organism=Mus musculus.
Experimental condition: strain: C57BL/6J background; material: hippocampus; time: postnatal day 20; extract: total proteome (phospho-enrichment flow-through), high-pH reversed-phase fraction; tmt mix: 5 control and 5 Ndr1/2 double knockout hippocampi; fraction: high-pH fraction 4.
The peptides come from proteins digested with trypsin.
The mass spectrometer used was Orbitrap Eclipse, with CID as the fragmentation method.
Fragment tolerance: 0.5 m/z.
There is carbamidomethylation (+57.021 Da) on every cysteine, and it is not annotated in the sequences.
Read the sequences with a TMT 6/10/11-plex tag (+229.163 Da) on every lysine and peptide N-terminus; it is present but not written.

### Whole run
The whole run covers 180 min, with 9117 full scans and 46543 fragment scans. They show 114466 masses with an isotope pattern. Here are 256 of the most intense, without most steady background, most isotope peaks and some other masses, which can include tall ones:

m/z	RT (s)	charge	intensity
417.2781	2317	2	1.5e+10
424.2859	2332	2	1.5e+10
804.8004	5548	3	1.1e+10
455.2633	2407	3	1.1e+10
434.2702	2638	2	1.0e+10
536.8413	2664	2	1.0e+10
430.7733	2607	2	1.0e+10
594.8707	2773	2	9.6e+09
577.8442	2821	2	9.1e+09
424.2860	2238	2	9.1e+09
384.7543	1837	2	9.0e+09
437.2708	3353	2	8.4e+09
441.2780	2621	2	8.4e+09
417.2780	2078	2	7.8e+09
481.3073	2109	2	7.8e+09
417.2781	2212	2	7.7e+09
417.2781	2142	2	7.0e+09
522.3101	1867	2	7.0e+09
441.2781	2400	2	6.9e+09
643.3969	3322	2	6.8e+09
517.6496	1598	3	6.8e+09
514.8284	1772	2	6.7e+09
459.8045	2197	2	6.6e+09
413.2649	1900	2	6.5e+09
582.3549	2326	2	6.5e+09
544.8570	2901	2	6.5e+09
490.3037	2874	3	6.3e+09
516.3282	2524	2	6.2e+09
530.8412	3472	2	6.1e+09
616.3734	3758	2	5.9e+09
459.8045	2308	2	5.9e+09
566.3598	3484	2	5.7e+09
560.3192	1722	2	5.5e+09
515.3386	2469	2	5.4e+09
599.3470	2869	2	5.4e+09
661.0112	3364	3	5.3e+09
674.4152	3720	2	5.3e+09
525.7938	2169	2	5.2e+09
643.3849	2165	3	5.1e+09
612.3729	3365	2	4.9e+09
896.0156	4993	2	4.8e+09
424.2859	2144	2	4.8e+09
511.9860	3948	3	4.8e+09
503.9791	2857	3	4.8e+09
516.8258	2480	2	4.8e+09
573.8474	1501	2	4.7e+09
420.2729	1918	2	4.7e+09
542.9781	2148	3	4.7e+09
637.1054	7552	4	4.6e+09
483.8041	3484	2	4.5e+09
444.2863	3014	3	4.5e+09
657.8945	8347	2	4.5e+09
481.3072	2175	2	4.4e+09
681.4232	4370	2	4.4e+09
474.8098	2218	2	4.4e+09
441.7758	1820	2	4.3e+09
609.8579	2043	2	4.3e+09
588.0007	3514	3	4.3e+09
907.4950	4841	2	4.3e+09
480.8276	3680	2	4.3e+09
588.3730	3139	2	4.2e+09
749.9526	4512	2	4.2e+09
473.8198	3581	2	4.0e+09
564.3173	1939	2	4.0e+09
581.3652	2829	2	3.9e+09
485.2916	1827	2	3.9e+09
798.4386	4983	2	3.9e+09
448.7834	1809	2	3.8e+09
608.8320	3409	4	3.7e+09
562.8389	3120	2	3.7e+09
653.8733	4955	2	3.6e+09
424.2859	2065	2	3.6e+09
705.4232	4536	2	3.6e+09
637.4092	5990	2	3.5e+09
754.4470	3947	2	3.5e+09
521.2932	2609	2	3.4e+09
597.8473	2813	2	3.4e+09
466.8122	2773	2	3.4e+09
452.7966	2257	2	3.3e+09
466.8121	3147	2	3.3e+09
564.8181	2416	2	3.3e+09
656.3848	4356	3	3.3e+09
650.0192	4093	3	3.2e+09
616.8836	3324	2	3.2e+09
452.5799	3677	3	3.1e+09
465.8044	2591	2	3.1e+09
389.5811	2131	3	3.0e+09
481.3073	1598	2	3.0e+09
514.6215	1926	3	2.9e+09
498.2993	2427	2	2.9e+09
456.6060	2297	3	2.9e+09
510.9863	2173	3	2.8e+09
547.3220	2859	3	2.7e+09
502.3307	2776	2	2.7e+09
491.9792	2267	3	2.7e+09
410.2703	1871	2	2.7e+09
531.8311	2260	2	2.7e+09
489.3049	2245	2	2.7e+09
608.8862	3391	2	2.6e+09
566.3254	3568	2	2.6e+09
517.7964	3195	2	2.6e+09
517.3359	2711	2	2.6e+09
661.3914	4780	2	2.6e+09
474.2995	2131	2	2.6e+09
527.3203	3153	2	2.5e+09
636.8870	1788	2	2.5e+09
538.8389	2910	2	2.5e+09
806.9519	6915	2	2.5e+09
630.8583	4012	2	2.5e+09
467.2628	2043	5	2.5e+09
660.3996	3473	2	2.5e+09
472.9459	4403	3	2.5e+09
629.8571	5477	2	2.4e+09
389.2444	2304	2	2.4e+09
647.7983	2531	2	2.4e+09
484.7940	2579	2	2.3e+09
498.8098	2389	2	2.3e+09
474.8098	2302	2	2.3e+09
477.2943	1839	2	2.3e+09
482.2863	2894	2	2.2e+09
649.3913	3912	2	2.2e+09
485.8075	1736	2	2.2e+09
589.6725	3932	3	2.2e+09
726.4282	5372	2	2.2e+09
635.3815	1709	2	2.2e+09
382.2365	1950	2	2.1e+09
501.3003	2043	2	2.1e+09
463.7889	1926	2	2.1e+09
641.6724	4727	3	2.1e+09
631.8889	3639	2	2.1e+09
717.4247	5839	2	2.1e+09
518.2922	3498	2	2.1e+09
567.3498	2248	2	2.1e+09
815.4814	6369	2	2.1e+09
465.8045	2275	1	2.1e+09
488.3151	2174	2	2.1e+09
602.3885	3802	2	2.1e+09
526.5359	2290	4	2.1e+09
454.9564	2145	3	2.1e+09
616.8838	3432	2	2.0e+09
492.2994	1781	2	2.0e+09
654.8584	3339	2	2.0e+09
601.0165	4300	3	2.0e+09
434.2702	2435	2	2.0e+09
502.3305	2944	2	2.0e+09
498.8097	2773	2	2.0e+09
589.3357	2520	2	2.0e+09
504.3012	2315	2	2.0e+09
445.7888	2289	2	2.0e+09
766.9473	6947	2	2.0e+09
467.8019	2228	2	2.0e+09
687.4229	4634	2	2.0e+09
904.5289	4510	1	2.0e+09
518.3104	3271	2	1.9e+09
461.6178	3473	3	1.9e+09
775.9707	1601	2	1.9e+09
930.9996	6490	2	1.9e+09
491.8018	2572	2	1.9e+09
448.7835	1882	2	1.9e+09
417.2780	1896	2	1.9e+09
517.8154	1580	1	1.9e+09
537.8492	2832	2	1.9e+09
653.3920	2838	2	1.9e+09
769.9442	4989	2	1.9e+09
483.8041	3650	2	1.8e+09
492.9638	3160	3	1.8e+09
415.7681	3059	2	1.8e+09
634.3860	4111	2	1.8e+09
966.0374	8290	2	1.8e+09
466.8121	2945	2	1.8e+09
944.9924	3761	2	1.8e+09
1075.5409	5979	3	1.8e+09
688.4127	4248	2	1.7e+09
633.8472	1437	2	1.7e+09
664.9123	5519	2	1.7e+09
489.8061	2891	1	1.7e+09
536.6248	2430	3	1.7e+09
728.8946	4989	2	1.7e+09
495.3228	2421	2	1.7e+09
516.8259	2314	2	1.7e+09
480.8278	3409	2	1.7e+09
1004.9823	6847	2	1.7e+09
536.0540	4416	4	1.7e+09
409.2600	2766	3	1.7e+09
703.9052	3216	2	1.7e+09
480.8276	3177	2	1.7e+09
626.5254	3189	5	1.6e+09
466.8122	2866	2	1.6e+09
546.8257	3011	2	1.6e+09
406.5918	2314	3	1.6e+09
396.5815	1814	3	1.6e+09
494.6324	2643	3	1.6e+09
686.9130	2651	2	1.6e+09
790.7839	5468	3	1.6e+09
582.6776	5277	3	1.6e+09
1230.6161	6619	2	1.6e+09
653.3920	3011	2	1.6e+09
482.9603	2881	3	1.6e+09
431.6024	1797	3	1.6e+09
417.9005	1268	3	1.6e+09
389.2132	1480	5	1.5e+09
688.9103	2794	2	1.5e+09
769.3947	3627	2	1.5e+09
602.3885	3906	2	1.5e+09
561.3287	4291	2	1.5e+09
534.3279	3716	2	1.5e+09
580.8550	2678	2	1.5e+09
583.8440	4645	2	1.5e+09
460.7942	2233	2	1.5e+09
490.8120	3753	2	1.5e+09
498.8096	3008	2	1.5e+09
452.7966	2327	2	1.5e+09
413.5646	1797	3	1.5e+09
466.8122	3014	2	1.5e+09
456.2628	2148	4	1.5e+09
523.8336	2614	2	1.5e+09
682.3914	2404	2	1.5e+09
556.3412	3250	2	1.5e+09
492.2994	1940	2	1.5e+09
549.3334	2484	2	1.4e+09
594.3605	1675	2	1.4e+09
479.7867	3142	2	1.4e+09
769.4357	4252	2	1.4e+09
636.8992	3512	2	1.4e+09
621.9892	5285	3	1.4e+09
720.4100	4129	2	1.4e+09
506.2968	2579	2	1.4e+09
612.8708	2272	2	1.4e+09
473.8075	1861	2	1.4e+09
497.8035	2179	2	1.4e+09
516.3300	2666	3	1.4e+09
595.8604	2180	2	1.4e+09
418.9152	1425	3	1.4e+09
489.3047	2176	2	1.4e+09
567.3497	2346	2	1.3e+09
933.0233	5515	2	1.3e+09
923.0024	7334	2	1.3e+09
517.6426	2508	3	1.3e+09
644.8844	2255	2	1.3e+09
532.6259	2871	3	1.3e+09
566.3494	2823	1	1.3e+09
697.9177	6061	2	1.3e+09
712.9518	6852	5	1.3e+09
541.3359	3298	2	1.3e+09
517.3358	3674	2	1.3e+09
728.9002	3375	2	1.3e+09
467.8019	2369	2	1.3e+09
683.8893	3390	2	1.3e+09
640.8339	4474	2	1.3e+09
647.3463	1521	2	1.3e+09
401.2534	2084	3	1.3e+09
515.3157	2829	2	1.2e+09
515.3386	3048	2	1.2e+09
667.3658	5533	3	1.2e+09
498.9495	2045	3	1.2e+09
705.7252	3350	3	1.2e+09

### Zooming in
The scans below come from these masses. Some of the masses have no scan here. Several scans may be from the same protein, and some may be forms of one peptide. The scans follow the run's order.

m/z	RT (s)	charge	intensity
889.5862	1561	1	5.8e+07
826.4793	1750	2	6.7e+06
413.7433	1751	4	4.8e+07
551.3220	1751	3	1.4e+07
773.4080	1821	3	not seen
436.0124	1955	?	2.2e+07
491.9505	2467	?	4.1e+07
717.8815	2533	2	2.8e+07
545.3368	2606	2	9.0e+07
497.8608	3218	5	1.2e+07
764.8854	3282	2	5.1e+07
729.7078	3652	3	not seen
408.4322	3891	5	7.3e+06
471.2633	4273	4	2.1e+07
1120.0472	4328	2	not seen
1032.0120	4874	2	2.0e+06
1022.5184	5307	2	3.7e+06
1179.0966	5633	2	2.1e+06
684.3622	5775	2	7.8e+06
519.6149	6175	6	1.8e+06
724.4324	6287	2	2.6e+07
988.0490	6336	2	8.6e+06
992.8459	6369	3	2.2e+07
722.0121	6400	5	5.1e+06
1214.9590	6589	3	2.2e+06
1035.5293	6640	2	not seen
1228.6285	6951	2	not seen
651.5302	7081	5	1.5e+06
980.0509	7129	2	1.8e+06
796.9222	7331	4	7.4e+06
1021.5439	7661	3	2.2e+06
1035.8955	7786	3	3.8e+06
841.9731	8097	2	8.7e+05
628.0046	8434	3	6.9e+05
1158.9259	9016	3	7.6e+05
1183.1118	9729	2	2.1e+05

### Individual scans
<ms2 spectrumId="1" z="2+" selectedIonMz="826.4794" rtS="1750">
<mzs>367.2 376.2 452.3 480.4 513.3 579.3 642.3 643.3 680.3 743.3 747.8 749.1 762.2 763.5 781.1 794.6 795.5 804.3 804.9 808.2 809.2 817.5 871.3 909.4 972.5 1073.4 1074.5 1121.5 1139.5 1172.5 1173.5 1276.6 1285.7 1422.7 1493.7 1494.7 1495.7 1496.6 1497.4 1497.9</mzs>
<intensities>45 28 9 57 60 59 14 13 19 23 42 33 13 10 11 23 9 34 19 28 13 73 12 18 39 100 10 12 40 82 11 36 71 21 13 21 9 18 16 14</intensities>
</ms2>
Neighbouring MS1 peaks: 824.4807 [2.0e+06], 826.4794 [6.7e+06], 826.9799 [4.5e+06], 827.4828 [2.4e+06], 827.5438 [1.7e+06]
Best hit: HLVTTQTEHK
Probability correct: 99%
Peaks accounted for: y1 at 376.2; y2 at 513.3; y3 at 642.3; y4 at 743.3; y5 at 871.3; y6 at 972.5; y7 at 1073.4; y8 at 1172.5; y9 at 1285.7; b1 at 367.2; b2 at 480.4; b3 at 579.3; b4 at 680.3; b6 at 909.4; b8 at 1139.5; b9 at 1276.6; b5-H2O at 763.5; b8-H2O at 1121.5; a2 at 452.3; p-H2O²⁺ at 817.5; y7 M+1 at 1074.5; y8 M+1 at 1173.5

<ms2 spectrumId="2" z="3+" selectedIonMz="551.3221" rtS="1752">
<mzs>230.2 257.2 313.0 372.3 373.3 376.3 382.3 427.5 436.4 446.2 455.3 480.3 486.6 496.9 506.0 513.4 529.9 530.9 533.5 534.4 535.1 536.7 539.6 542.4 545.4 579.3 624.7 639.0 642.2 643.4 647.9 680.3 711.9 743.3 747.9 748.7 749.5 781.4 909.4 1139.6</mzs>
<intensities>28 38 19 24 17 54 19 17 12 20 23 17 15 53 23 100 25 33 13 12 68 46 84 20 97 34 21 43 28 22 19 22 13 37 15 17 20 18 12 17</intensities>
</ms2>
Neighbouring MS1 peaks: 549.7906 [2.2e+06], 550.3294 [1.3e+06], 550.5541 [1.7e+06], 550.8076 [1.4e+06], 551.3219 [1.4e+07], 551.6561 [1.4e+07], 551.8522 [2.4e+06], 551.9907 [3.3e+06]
The same neutral mass as scan 1, in a different charge state and at about the same time. The peaks in common include scan 1's b3, b4, b6, b8, y1, y2, y3 and y4.
Best hit: HLVTTQTEHK
Probability correct: 99%
Peaks accounted for: y1 at 376.3; y2 at 513.4; y2²⁺ at 257.2; y3 at 642.2; y4 at 743.3; y4²⁺ at 372.3; y5²⁺ at 436.4; y6²⁺ at 486.6; b2 at 480.3; b3 at 579.3; b4 at 680.3; b5 at 781.4; b6 at 909.4; b6²⁺ at 455.3; b7²⁺ at 506.0; b8 at 1139.6; b9²⁺ at 639.0; b5-H2O²⁺ at 382.3; b6-H2O²⁺ at 446.2; b7-H2O²⁺ at 496.9; p-H2O³⁺ at 545.4

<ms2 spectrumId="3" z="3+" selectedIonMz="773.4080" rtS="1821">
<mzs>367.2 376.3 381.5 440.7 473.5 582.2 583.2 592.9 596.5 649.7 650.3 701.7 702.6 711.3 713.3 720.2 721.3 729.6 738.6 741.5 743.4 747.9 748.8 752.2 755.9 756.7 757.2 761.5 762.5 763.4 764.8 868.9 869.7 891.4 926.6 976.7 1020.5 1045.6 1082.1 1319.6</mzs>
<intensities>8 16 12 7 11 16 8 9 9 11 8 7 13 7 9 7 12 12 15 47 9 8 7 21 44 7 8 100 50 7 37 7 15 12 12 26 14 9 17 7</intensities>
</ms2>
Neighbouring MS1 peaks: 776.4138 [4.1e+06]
Best hit: HTNPIVENGQTHPCQK
Probability correct: 99%
Peaks accounted for: y1 at 376.3; y4 at 761.5; y4²⁺ at 381.5; y8²⁺ at 592.9; y9²⁺ at 649.7; y13²⁺ at 868.9; y15²⁺ at 976.7; b1 at 367.2; b3 at 582.2; b6 at 891.4; b7 at 1020.5; b9²⁺ at 596.5; b10 at 1319.6; b11²⁺ at 711.3; y4-H2O at 743.4; b11-H2O²⁺ at 701.7; b3 M+1 at 583.2; y4 M+1 at 762.5

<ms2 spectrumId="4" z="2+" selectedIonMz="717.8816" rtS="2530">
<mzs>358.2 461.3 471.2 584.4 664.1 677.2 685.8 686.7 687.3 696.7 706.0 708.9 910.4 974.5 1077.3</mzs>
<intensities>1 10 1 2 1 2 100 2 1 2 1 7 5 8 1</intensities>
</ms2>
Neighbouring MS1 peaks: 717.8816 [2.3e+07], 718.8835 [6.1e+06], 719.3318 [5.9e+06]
Best hit: QLLM[Oxidation]QDGTQR
Probability correct: 90%
Peaks accounted for: y4 at 461.3; b1 at 358.2; b2 at 471.2; b3 at 584.4; b6 at 974.5; y6-NH3 at 687.3; p-H2O²⁺ at 708.9

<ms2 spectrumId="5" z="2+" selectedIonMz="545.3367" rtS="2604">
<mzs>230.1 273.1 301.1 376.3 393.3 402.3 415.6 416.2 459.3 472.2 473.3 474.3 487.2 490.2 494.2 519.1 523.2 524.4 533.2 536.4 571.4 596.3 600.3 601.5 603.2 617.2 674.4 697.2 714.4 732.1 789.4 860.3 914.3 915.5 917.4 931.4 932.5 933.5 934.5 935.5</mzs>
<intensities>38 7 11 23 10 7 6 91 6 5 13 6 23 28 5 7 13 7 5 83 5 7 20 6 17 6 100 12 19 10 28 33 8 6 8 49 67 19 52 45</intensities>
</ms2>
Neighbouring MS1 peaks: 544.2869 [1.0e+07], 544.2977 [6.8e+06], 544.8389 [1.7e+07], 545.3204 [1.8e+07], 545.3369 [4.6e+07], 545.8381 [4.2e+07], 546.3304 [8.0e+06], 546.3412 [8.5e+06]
Best hit: ADAAVGK
Probability correct: 85%
Also possible: something unlisted (prob. 15%)
Peaks accounted for: y1 at 376.3; y4 at 603.2; y5 at 674.4; y6 at 789.4; b1 at 301.1; b2 at 416.2; b3 at 487.2; b6 at 714.4; a1 at 273.1; a3 at 459.3; p-H2O²⁺ at 536.4

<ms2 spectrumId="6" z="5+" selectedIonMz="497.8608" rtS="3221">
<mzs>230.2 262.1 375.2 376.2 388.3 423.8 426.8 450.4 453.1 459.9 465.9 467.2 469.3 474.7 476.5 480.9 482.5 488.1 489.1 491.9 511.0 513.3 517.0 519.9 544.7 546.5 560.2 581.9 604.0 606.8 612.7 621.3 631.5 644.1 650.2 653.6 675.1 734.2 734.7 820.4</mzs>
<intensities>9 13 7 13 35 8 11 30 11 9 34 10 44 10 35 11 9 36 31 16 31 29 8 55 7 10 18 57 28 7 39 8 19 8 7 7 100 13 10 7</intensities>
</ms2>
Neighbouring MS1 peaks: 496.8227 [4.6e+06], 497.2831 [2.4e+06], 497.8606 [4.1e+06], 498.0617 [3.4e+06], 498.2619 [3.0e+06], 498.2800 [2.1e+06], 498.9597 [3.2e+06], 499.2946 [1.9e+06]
Best hit: ALVHDGDTVSVHRPSFYAER
Probability correct: 90%
Peaks accounted for: y3 at 375.2; y9²⁺ at 581.9; y10²⁺ at 631.5; y11²⁺ at 675.1; y11³⁺ at 450.4; y13³⁺ at 517.0; b7²⁺ at 469.3; b8²⁺ at 519.9; b10-H2O²⁺ at 604.0; b11-H2O²⁺ at 653.6; b3 or y8²⁺ at 513.3; b10²⁺ or y16³⁺ at 612.7

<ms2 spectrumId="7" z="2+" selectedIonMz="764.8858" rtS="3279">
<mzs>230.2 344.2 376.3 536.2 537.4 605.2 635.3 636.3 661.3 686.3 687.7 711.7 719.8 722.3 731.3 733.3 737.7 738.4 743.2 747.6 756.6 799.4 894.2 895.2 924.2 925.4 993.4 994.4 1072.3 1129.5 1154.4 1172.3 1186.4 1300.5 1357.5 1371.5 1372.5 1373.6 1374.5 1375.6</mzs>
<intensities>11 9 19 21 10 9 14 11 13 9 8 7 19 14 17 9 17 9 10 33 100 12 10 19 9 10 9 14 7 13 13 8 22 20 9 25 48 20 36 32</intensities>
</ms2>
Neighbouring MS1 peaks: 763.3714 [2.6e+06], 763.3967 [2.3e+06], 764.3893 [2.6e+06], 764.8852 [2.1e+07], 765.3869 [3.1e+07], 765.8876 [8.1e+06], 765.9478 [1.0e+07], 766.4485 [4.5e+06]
Best hit: NGGFCEVCK
Probability correct: 99%
Peaks accounted for: y1 at 376.3; y2 at 536.2; y3 at 635.3; y5 at 924.2; b1 at 344.2; b4 at 605.2; b6 at 894.2; b7 at 993.4

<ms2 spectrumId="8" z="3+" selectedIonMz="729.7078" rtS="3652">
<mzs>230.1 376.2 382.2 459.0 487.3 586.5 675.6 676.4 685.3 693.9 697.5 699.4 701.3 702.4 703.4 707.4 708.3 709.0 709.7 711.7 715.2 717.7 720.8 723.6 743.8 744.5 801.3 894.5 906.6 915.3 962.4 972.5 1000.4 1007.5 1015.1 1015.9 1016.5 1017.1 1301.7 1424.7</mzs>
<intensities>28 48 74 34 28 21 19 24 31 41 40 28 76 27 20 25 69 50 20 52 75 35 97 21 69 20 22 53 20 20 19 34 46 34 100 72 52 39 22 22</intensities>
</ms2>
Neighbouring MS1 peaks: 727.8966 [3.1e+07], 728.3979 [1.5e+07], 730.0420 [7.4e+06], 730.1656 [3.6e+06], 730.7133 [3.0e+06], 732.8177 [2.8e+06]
Best hit: GLGEDTYSGVTDCARK
Probability correct: 90%
Peaks accounted for: y1 at 376.2; y11²⁺ at 743.8; y12²⁺ at 801.3; y14²⁺ at 894.5; b5 at 701.3; b12 at 1424.7; b15²⁺ at 906.6; y6-NH3 at 962.4; b2-H2O or y4²⁺ at 382.2; b4 or y3-NH3 at 586.5; b5 M+1 at 702.4

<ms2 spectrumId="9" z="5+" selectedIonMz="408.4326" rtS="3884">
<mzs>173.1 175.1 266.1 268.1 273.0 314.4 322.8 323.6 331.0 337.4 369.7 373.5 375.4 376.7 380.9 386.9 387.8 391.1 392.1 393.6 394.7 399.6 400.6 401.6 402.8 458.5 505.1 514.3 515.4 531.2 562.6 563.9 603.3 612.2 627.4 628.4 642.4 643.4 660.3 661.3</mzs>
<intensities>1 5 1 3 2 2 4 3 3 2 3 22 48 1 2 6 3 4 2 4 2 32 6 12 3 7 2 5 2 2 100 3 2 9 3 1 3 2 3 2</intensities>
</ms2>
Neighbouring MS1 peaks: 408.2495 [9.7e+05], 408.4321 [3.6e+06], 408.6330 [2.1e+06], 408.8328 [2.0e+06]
Best hit: HERIENDVATILSRR
Probability correct: 99%
Peaks accounted for: y1 at 175.1; y6²⁺ at 373.5; y8²⁺ at 458.5; b7²⁺ at 562.6; b7³⁺ at 375.4; b8²⁺ at 612.2; y4-NH3 at 514.3; y5-NH3 at 627.4; y4-NH3 M+1 at 515.4; y5-NH3 M+1 at 628.4

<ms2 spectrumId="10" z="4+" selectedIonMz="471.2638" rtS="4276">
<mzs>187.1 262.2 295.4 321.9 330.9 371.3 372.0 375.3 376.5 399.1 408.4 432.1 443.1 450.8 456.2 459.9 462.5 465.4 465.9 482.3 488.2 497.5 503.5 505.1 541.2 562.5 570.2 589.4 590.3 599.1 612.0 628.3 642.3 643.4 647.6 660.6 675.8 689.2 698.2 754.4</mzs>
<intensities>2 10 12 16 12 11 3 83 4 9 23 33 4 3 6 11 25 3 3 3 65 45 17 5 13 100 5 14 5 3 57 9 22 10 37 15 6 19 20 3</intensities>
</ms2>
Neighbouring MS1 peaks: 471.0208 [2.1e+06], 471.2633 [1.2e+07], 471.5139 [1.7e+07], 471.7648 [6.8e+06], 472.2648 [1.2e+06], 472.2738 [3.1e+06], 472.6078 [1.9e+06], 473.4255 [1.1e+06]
Relative to scan 9, this peptide measures about 156.10 Da lighter. Recurring here: that scan's b7²⁺ and b8²⁺. Moved by the same mass, divided by the ion's charge: that scan's y6²⁺ to 295.4 (y5²⁺ here).
Best hit: HERIENDVATILSR
Probability correct: 99%
Peaks accounted for: y2 at 262.2; y3 at 375.3; y4 at 488.2; y5 at 589.4; y5²⁺ at 295.4; y6 at 660.6; y6²⁺ at 330.9; b7²⁺ at 562.5; b8²⁺ at 612.0; b8³⁺ at 408.4; b9²⁺ at 647.6; b9³⁺ at 432.1; b10²⁺ at 698.2; b11²⁺ at 754.4; b11³⁺ at 503.5; b12³⁺ at 541.2; y7-H2O²⁺ at 371.3; b10-H2O²⁺ at 689.2; y3 M+1 at 376.5; y5 M+1 at 590.3

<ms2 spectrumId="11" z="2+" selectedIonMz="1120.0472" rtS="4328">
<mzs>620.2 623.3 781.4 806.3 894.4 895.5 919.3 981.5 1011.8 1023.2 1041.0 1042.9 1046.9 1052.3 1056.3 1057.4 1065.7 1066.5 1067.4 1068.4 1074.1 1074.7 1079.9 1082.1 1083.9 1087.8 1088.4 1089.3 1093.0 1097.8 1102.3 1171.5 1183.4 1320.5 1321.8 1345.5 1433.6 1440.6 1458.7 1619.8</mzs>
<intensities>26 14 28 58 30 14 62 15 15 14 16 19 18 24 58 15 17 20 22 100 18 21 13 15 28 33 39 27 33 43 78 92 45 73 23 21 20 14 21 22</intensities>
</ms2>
Best hit: TCEWIHDSSLSASCK
Probability correct: 99%
Peaks accounted for: y3 at 623.3; y5 at 781.4; y6 at 894.4; y7 at 981.5; y8 at 1068.4; y9 at 1183.4; y10 at 1320.5; y11 at 1433.6; y12 at 1619.8; b3 at 620.2; b4 at 806.3; b5 at 919.3; b6 at 1056.3; b7 at 1171.5; b9 at 1345.5; b10 at 1458.7; b10-H2O at 1440.6; y6 M+1 at 895.5; b6 M+1 at 1057.4

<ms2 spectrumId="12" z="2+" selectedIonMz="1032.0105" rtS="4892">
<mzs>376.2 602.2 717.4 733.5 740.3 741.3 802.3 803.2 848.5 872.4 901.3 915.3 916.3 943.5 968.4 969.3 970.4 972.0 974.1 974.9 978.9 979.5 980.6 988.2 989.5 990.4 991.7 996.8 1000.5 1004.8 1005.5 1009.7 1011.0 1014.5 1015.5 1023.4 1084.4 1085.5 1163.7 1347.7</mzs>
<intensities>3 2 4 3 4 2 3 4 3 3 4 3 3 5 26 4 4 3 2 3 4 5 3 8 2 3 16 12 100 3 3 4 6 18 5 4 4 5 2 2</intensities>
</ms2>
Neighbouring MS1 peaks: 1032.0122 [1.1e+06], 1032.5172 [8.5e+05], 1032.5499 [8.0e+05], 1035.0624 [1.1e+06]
Best hit: MYTDM[Oxidation]SVSADLNNK
Probability correct: 70%
Also possible: M[Oxidation]YTDMSVSADLNNK (prob. 20%)
Positional isomers that this scan does not fully resolve.
Peaks accounted for (first sequence): y1 at 376.2; y4 at 717.4; b4 at 740.3; b4 M+1 at 741.3

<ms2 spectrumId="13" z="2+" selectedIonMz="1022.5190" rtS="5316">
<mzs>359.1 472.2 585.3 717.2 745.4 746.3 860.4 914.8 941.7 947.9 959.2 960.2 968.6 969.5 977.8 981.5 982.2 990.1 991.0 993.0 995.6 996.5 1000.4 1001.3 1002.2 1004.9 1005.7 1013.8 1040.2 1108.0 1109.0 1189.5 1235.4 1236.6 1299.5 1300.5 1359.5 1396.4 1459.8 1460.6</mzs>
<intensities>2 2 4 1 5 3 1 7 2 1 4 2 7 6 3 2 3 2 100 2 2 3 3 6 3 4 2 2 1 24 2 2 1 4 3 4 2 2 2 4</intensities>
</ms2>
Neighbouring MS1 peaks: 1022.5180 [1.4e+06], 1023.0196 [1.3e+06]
Best hit: ELLCPVCQEM[Oxidation]YK
Probability correct: 90%
Peaks accounted for: y8 at 1299.5; b2 at 472.2; b3 at 585.3; b4 at 745.4; b6 at 941.7; b4 M+1 at 746.3

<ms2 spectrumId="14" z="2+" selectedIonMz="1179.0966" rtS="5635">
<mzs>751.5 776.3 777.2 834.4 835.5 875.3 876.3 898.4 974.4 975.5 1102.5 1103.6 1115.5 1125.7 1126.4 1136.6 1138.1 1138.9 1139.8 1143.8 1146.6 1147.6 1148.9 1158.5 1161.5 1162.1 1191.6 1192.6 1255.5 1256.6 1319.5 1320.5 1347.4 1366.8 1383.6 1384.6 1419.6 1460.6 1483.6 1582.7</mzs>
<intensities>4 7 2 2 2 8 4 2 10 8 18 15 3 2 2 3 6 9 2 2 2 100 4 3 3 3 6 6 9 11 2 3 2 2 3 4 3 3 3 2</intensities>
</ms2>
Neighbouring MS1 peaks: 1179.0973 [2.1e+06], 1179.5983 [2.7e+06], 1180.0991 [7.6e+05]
Best hit: ENSSEVVQPFLM[Oxidation]GCGTK
Probability correct: 90%
Peaks accounted for: y6 at 898.4; y8 at 1158.5; y9 at 1255.5; y10 at 1383.6; b5 at 776.3; b6 at 875.3; b7 at 974.4; b8 at 1102.5; b5 M+1 at 777.2; b6 M+1 at 876.3; b8 M+1 at 1103.6

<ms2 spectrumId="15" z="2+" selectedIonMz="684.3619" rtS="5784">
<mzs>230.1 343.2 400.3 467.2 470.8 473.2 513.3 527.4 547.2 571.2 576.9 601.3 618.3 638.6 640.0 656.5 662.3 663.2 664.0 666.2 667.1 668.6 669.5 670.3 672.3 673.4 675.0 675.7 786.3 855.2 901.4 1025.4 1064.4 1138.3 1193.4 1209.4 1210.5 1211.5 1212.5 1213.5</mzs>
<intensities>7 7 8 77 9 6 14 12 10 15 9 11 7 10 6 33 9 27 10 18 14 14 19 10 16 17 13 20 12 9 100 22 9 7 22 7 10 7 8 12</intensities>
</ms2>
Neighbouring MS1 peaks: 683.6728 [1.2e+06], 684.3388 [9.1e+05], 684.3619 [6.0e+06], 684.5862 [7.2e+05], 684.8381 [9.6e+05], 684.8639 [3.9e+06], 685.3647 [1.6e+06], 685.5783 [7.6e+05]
Best hit: LGICLDYER
Probability correct: 99%
Peaks accounted for: y3 at 467.2; y6 at 855.2; y8 at 1025.4; b1 at 343.2; b2 at 400.3; b3 at 513.3; b4 at 673.4; b5 at 786.3; b6 at 901.4; b7 at 1064.4; b8 at 1193.4

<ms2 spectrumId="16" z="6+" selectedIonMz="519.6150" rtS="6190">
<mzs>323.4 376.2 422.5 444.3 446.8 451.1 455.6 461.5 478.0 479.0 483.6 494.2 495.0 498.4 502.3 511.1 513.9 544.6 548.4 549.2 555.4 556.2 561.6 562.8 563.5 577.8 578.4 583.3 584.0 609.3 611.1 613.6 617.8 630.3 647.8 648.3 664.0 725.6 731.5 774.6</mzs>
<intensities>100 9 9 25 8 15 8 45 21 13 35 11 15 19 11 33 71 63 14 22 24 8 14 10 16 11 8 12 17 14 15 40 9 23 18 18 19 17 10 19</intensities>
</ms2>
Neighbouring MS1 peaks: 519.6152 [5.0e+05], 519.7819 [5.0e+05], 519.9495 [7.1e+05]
Best hit: FLRDLIHTGVANDHEEDFELRK
Probability correct: 98%
Peaks accounted for: y1 at 376.2; y3²⁺ at 323.4; y4 at 774.6; y5²⁺ at 461.5; b8²⁺ at 613.6

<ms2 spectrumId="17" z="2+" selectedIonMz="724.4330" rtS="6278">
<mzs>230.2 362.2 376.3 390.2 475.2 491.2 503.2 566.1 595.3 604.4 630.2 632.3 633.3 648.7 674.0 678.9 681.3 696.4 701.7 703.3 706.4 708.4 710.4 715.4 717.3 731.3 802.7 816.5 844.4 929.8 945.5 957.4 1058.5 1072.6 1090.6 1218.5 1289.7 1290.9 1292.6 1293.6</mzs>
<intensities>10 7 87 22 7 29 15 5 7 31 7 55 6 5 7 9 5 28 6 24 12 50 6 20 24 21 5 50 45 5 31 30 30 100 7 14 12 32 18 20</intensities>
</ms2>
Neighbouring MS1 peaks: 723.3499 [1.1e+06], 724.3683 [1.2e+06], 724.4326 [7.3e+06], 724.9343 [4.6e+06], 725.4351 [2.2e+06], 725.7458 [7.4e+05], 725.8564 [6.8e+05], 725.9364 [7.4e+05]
Best hit: CIEVLIDK
Probability correct: 99%
Peaks accounted for: y1 at 376.3; y2 at 491.2; y3 at 604.4; y4 at 717.3; y5 at 816.5; y6 at 945.5; y7 at 1058.5; b1 at 390.2; b2 at 503.2; b3 at 632.3; b4 at 731.3; b5 at 844.4; b6 at 957.4; b7 at 1072.6; a1 at 362.2; a2 at 475.2; a4 at 703.3; p-H2O²⁺ at 715.4; b3 M+1 at 633.3

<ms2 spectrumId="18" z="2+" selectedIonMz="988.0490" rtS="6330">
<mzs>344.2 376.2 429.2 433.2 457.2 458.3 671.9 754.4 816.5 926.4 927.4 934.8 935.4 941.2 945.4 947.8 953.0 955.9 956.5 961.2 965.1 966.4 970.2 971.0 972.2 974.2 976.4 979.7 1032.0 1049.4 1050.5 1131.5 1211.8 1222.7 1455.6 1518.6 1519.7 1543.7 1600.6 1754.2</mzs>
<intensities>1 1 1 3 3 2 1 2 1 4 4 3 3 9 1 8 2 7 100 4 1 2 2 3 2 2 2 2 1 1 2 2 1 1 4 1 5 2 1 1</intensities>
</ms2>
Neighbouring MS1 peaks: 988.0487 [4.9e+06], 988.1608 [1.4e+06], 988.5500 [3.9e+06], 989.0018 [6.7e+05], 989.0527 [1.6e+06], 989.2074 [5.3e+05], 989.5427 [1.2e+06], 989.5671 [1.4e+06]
Best hit: NLPSLGDNEM[Oxidation]LIGK
Probability correct: 90%
Peaks accounted for: y1 at 376.2; y2 at 433.2; y6 at 935.4; b1 at 344.2; b2 at 457.2; b5 at 754.4; b7 at 926.4; a2 at 429.2; p-NH3²⁺ at 979.7

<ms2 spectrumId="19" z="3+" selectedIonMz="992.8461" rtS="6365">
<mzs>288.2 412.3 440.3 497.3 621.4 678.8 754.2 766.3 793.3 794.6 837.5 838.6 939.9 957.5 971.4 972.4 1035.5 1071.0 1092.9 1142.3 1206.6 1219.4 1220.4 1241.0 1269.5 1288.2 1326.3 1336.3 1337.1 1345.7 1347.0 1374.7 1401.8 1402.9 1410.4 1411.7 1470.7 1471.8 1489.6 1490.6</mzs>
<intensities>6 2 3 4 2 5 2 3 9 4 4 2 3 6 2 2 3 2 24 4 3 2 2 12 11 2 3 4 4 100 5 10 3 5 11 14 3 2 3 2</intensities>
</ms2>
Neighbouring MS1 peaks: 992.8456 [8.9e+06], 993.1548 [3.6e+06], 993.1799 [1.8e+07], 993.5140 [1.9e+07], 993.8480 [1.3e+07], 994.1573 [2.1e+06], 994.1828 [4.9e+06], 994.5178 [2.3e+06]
Best hit: PLGPTAAFSASQIPSEREDVQYDLR
Probability correct: 90%
Peaks accounted for: y2 at 288.2; y6 at 793.3; y22²⁺ at 1241.0; y23²⁺ at 1269.5; b2 at 440.3; b3 at 497.3; b7 at 837.5; b13 at 1470.7; b19²⁺ at 1092.9; b20²⁺ at 1142.3; b24²⁺ at 1401.8; y12-NH3 at 1489.6; b23-H2O²⁺ at 1336.3; a2 at 412.3; b7 M+1 at 838.6; b13 M+1 at 1471.8; y12-NH3 M+1 at 1490.6

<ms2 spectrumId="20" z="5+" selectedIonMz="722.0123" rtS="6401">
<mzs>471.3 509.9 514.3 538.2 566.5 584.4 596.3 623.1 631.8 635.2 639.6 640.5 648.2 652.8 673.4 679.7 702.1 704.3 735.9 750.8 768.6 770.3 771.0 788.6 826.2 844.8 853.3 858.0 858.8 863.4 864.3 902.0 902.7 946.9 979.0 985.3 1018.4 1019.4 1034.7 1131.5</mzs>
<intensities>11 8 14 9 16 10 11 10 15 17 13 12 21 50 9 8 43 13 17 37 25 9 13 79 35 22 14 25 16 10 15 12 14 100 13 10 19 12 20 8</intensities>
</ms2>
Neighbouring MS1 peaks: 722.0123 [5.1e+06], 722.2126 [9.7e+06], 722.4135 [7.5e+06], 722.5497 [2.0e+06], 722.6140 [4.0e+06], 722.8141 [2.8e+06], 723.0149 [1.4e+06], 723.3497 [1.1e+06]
Best hit: SQVETEDLILKPGVVHVIDIDRGEEK
Probability correct: 99%
Peaks accounted for: y9²⁺ at 652.8; y10²⁺ at 702.1; y15²⁺ at 946.9; y16³⁺ at 750.8; y17³⁺ at 788.6; y18³⁺ at 826.2; y20³⁺ at 902.0; b4 at 673.4; b7 at 1018.4; b8 at 1131.5; b17³⁺ at 768.6; b19³⁺ at 844.8; b7 M+1 at 1019.4

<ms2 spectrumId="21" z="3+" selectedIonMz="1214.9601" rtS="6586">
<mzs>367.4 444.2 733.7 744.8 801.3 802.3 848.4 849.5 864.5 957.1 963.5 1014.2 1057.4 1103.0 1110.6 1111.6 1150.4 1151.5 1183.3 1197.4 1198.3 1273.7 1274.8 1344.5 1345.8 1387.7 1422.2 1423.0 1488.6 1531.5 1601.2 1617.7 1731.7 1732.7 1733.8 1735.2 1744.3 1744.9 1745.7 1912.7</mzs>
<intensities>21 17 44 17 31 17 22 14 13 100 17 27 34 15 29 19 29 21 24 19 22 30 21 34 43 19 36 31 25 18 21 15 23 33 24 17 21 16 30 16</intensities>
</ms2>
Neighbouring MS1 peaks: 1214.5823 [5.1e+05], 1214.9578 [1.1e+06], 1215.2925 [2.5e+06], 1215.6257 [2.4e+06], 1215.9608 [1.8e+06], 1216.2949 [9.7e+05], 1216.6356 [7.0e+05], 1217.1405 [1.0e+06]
Best hit: VDQNDNTSLQWSNPAQQTLYFDDKK
Probability correct: 99%
Peaks accounted for: y2 at 733.7; y2²⁺ at 367.4; y3 at 848.4; y4 at 963.5; y5 at 1110.6; y6 at 1273.7; y8²⁺ at 744.8; y14²⁺ at 1057.4; y15²⁺ at 1150.4; y20²⁺ at 1422.2; b2 at 444.2; b5 at 801.3; b10 at 1344.5; b12 at 1617.7; b13 at 1731.7; b5 M+1 at 802.3; y3 M+1 at 849.5; y5 M+1 at 1111.6; y6 M+1 at 1274.8

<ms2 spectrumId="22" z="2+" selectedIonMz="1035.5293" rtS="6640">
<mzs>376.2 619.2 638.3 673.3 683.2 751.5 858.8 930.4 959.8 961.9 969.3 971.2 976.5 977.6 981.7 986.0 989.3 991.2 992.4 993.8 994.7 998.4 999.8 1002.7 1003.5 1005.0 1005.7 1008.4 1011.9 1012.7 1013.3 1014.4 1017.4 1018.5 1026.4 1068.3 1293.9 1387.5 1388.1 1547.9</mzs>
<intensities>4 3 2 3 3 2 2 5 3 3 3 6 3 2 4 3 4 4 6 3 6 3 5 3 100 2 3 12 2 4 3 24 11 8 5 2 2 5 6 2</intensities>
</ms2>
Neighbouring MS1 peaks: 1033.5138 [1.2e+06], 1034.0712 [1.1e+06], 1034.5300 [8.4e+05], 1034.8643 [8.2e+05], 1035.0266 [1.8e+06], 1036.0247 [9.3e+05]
Best hit: ICAVQEVIEDCM[Oxidation]K picked at isotope +1
Probability correct: 35%
Also possible: something unlisted (prob. 65%)
Peaks accounted for: y1 at 376.2; y3 at 683.2; b4 at 673.3; b6 at 930.4; b7-NH3 at 1012.7

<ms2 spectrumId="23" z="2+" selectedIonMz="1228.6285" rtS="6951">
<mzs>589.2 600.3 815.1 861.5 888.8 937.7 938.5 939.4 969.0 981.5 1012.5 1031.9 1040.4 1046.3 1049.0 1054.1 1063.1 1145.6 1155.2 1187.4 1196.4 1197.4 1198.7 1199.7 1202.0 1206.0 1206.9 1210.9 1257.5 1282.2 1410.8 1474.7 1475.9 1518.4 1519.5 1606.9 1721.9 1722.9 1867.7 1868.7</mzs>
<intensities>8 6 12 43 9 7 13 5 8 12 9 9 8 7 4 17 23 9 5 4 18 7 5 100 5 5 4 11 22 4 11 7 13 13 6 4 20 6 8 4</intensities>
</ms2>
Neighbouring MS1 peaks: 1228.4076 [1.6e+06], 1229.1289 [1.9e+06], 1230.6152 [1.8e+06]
Best hit: LVFPERIDPNPVDSQSTPSE
Probability correct: 99%
Peaks accounted for: y10 at 1046.3; y12 at 1257.5; y17 at 1867.7; b3 at 589.2; b8 at 1199.7; b10 at 1410.8; b12 at 1606.9; b13 at 1721.9; b13²⁺ at 861.5; b15²⁺ at 969.0; b16²⁺ at 1012.5; b17²⁺ at 1063.1; b19²⁺ at 1155.2; b17-H2O²⁺ at 1054.1; b13 M+1 at 1722.9; y17 M+1 at 1868.7

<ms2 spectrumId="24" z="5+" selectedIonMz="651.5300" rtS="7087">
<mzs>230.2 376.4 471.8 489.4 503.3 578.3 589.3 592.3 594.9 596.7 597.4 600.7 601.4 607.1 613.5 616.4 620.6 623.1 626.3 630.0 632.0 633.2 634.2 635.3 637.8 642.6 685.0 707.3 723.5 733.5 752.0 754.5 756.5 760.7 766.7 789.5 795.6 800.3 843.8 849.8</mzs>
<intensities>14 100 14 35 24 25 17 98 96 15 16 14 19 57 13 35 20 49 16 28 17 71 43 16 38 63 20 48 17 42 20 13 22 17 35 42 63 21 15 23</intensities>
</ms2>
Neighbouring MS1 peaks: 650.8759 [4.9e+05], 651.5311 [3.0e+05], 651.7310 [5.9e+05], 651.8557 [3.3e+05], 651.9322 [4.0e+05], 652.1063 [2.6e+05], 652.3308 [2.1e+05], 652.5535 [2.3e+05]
Best hit: AGYGEYSEDVHLHTPPAPVLHFFLDGR
Probability correct: 90%
Peaks accounted for: y5 at 607.1; y6 at 754.5; y13²⁺ at 733.5; y13³⁺ at 489.4; y19³⁺ at 723.5; y20³⁺ at 766.7; y21³⁺ at 795.6; y22³⁺ at 849.8; b4 at 578.3; b5 at 707.3; y5-H2O at 589.3; y12²⁺ or y18³⁺ at 685.0

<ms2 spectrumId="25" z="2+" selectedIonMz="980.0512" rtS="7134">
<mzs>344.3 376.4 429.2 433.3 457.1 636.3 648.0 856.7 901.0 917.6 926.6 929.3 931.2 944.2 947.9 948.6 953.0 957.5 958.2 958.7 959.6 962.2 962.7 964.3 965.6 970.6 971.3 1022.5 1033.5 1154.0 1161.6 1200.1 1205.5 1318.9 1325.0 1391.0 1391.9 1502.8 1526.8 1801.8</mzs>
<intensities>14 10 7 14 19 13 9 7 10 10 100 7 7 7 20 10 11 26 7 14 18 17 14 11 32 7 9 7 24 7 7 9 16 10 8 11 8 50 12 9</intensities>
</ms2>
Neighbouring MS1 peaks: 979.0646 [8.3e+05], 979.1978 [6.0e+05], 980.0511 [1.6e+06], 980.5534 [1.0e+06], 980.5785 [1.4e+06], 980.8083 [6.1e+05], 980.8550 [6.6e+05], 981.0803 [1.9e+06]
Relative to scan 18, this peptide measures about 16.00 Da lighter. Recurring here: that scan's b1, b2, b7, y1 and y2.
Best hit: NLPSLGDNEMLIGK
Probability correct: 99%
Peaks accounted for: y1 at 376.4; y2 at 433.3; y7 at 1033.5; y9 at 1205.5; y10 at 1318.9; y12 at 1502.8; b1 at 344.3; b2 at 457.1; b7 at 926.6; b12 at 1526.8; b8-H2O at 1022.5; a2 at 429.2; p-H2O²⁺ at 971.3

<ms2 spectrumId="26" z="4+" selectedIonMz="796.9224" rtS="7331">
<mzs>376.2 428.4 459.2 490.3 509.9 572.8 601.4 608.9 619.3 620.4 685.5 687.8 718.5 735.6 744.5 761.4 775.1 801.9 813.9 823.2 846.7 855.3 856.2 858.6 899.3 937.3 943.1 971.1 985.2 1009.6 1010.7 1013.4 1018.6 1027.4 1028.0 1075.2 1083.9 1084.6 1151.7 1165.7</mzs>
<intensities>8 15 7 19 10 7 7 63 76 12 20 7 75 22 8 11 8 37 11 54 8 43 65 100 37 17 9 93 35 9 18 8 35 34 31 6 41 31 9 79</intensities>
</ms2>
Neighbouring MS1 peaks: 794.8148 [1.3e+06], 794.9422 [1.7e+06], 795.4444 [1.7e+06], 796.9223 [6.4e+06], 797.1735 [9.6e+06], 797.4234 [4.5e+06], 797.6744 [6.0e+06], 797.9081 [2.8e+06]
Best hit: ECLERSPDTGLDLPQLLYHVENK
Probability correct: 99%
Peaks accounted for: y1 at 376.2; y2 at 490.3; y3 at 619.3; y4 at 718.5; y5 at 855.3; y5²⁺ at 428.4; y6 at 1018.6; y6²⁺ at 509.9; y15²⁺ at 985.2; y22³⁺ at 943.1; b4 at 761.4; b5²⁺ at 459.2; b8²⁺ at 608.9; b10²⁺ at 687.8; b11²⁺ at 744.5; b12²⁺ at 801.9; b13²⁺ at 858.6; b15²⁺ at 971.1; b16²⁺ at 1027.4; b17²⁺ at 1083.9; b18²⁺ at 1165.7; b19³⁺ at 823.2; b20³⁺ at 856.2; b21³⁺ at 899.3; y3-H2O at 601.4; b17-H2O²⁺ at 1075.2; y10²⁺ or b11-H2O²⁺ at 735.6; y3 M+1 at 620.4

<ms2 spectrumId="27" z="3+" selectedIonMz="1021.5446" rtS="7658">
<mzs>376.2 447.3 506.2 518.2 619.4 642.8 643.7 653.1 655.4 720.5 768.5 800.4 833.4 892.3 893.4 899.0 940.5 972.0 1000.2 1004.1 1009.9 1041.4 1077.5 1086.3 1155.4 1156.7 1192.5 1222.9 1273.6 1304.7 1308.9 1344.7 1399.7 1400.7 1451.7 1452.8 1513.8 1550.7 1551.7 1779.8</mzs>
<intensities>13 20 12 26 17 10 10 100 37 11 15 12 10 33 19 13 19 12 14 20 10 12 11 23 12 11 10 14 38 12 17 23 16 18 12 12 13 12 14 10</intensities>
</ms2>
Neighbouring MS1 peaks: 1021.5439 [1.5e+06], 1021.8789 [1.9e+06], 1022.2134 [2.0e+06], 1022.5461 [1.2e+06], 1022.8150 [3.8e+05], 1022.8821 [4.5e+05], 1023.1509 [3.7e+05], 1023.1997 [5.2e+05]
Best hit: YILTGDGAGNLFVIDENTGDIHAAK
Probability correct: 99%
Peaks accounted for: y1 at 376.2; y2 at 447.3; y3 at 518.2; y4 at 655.4; y5 at 768.5; y7 at 940.5; y8 at 1041.4; y10²⁺ at 642.8; y11 at 1399.7; y19²⁺ at 1086.3; y22²⁺ at 1222.9; b2 at 506.2; b3 at 619.4; b4 at 720.5; b6 at 892.3; b9 at 1077.5; b11 at 1304.7; b11²⁺ at 653.1; b12 at 1451.7; b13 at 1550.7; b22²⁺ at 1273.6; b23²⁺ at 1308.9; b6 M+1 at 893.4; y11 M+1 at 1400.7; b12 M+1 at 1452.8; b13 M+1 at 1551.7

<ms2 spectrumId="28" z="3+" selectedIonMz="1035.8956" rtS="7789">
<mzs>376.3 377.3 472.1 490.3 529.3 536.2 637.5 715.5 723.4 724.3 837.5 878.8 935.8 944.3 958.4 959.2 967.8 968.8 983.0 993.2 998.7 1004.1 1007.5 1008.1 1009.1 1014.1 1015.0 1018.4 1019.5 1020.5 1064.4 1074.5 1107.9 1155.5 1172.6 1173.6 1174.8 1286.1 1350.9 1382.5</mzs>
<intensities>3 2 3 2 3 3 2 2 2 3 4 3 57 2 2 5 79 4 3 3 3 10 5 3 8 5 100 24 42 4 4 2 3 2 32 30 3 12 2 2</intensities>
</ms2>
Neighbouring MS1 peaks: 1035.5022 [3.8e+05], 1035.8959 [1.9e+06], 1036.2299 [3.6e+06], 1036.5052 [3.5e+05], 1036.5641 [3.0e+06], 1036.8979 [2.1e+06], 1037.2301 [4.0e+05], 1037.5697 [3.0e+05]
Best hit: LSVSVTQLDPKEEELSLQDITM[Oxidation]R
Probability correct: 90%
Peaks accounted for: y4 at 536.2; y8²⁺ at 490.3; y14²⁺ at 967.8; y22²⁺ at 1382.5; b3 at 529.3; b5 at 715.5; b9 at 1172.6; b14²⁺ at 1007.5; b16²⁺ at 1107.9; b19²⁺ at 1286.1; y9-H2O at 1074.5

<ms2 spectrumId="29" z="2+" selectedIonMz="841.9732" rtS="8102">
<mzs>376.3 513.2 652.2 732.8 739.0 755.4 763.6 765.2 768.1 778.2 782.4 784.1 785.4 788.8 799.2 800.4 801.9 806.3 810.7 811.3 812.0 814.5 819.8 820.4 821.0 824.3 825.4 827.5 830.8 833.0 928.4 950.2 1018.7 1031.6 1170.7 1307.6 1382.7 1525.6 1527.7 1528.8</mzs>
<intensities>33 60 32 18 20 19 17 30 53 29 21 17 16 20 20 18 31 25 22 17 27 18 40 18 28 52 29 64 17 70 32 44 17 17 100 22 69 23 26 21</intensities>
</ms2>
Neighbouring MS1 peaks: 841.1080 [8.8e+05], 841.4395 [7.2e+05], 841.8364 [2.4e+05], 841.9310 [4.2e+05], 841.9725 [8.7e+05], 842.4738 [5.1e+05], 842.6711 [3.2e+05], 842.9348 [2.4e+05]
Best hit: none found

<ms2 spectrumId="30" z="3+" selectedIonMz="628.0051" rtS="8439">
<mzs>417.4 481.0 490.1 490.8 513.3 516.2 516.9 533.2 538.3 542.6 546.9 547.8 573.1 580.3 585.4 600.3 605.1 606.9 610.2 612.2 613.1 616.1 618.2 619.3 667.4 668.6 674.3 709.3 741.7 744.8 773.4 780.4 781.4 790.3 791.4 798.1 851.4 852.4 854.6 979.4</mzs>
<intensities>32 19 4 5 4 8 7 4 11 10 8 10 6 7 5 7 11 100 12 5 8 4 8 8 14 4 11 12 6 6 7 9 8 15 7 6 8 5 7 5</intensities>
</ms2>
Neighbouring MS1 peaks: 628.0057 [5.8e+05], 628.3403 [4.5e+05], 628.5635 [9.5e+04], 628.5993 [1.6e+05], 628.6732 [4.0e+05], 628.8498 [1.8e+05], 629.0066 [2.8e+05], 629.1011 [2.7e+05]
Best hit: ICDGDLGAALEHLLR
Probability correct: 99%
Peaks accounted for: y4 at 538.3; y5 at 667.4; y6 at 780.4; y7 at 851.4; y9 at 979.4; y9²⁺ at 490.1; y10²⁺ at 546.9; b3 at 618.2; b5 at 790.3; b8²⁺ at 516.2; b13²⁺ at 798.1; b14²⁺ at 854.6; y7-H2O²⁺ at 417.4; b7²⁺ or y9-H2O²⁺ at 481.0; y5 M+1 at 668.6; b5 M+1 at 791.4; y7 M+1 at 852.4

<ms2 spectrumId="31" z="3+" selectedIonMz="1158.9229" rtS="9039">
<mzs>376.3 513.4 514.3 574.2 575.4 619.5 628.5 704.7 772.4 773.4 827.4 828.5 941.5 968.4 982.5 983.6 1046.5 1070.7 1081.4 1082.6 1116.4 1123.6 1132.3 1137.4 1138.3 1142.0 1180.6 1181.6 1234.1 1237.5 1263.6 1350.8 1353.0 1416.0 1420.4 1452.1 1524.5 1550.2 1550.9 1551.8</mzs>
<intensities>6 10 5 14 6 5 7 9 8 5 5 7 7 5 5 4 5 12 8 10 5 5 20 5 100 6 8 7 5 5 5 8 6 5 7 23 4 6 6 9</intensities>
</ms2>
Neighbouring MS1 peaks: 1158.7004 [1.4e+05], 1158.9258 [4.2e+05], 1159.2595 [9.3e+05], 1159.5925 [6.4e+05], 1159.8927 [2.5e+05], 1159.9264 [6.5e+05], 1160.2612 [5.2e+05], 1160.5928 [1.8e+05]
Best hit: SGTVPTPLVVGLGAACELAQQEM[Oxidation]EYDHK
Probability correct: 90%
Peaks accounted for: y1 at 376.3; y2 at 513.4; y3 at 628.5; y26²⁺ at 1551.8; b4 at 574.2; b6 at 772.4; b8 at 982.5; b9 at 1081.4; b10 at 1180.6; b12 at 1350.8; b13²⁺ at 704.7; b27²⁺ at 1550.2; y2 M+1 at 514.3; b10 M+1 at 1181.6

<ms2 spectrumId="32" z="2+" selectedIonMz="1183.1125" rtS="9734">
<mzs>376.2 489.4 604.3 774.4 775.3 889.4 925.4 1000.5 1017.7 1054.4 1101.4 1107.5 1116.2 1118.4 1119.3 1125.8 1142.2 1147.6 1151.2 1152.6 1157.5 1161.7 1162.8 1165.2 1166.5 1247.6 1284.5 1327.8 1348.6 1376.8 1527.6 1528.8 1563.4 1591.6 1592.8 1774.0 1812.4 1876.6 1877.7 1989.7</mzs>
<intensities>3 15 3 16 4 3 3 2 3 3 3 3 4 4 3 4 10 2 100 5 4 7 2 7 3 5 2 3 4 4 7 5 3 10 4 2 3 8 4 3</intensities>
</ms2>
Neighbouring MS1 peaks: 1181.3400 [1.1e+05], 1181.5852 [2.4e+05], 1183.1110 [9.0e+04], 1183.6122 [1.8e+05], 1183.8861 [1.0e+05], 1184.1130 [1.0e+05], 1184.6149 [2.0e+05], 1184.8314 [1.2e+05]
Best hit: EM[Oxidation]SPLWEMVQDGIDLK
Probability correct: 99%
Peaks accounted for: y1 at 376.2; y2 at 489.4; y3 at 604.3; y5 at 774.4; y6 at 889.4; y9 at 1247.6; y10 at 1376.8; b7 at 1118.4; b9 at 1348.6; b11 at 1591.6; b15 at 1989.7; y7-NH3 at 1000.5; b7 M+1 at 1119.3

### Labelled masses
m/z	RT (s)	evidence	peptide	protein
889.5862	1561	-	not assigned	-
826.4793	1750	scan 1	HLVTTQTEHK	Nfs1
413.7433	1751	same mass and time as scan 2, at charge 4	HLVTTQTEHK	Nfs1
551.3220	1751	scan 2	HLVTTQTEHK	Nfs1
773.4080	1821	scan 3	HTNPIVENGQTHPCQK	Tnpo3
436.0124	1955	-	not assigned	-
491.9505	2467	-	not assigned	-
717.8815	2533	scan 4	QLLM[Oxidation]QDGTQR	Slc25a18
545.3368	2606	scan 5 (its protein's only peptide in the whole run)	ADAAVGK	Chrac1 (rests on one peptide)
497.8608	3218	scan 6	ALVHDGDTVSVHRPSFYAER	Pip5k1c
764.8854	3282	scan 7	NGGFCEVCK	Psap
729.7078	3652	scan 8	GLGEDTYSGVTDCARK	Slc25a18
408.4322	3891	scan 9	HERIENDVATILSRR	Wasf1
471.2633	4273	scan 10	HERIENDVATILSR	Wasf1
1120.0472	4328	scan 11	TCEWIHDSSLSASCK	Psap
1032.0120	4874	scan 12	MYTDM[Oxidation]SVSADLNNK (site uncertain)	Cul2
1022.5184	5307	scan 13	ELLCPVCQEM[Oxidation]YK	Trim46
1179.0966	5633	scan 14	ENSSEVVQPFLM[Oxidation]GCGTK	Mon2
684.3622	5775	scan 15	LGICLDYER	Trim46
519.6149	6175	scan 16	FLRDLIHTGVANDHEEDFELRK	Tnpo3
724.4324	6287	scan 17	CIEVLIDK	Cul2
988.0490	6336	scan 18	NLPSLGDNEM[Oxidation]LIGK	Slc7a14
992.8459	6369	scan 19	PLGPTAAFSASQIPSEREDVQYDLR	Pip5k1c
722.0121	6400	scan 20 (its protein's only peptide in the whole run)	SQVETEDLILKPGVVHVIDIDRGEEK	Aqp4 (rests on one peptide)
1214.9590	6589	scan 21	VDQNDNTSLQWSNPAQQTLYFDDKK	Cadm2
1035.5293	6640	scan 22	ICAVQEVIEDCM[Oxidation]K picked at isotope +1 (only a guess)	Bag5, if the peptide is right
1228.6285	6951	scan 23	LVFPERIDPNPVDSQSTPSE	Tiprl
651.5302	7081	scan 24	AGYGEYSEDVHLHTPPAPVLHFFLDGR	Trim46
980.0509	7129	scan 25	NLPSLGDNEMLIGK	Slc7a14
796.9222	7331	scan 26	ECLERSPDTGLDLPQLLYHVENK	Inpp1
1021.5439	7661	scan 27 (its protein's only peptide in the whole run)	YILTGDGAGNLFVIDENTGDIHAAK	Cdh9 (rests on one peptide)
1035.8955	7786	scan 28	LSVSVTQLDPKEEELSLQDITM[Oxidation]R	Wasf1
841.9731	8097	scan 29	not assigned	-
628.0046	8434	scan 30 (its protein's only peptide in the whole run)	ICDGDLGAALEHLLR	Dhx57 (rests on one peptide)
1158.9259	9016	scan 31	SGTVPTPLVVGLGAACELAQQEM[Oxidation]EYDHK	Nfs1
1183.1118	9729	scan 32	EM[Oxidation]SPLWEMVQDGIDLK	Nfs1

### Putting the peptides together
- Scans 1, 2, 31 and 32: 3 peptides of Cysteine desulfurase (Nfs1, Q9Z1J3). These scans cover residues 150-159, 295-322 and 437-452 of its 459 residues.
- Scans 3 and 16: 2 peptides of Transportin-3 (Tnpo3, Q6P2B1). These scans cover residues 621-636 and 798-819 of its 923 residues.
- Scans 4 and 8: 2 peptides of Mitochondrial glutamate carrier 2 (Slc25a18, Q9DB41). These scans cover residues 96-105 and 260-275 of its 320 residues.
- Scans 6 and 19: 2 peptides of Phosphatidylinositol 4-phosphate 5-kinase type-1 gamma (Pip5k1c, O70161). These scans cover residues 415-434 and 467-491 of its 661 residues.
- Scans 7 and 11: 2 peptides of Prosaposin (Psap, Q61207). These scans cover residues 93-107 and 438-446 of its 557 residues.
- Scans 9, 10 and 28: 3 peptides of Actin-binding protein WASF1 (Wasf1, Q8R5H6). These scans cover residues 76-98 and 524-538 of its 559 residues.
- Scans 12 and 17: 2 peptides of Cullin-2 (Cul2, Q9D4H8). These scans cover residues 476-489 and 721-728 of its 745 residues.
- Scans 13, 15 and 24: 3 peptides of Tripartite motif-containing protein 46 (Trim46, Q7TNM2). These scans cover residues 30-41, 512-538 and 691-699 of its 759 residues.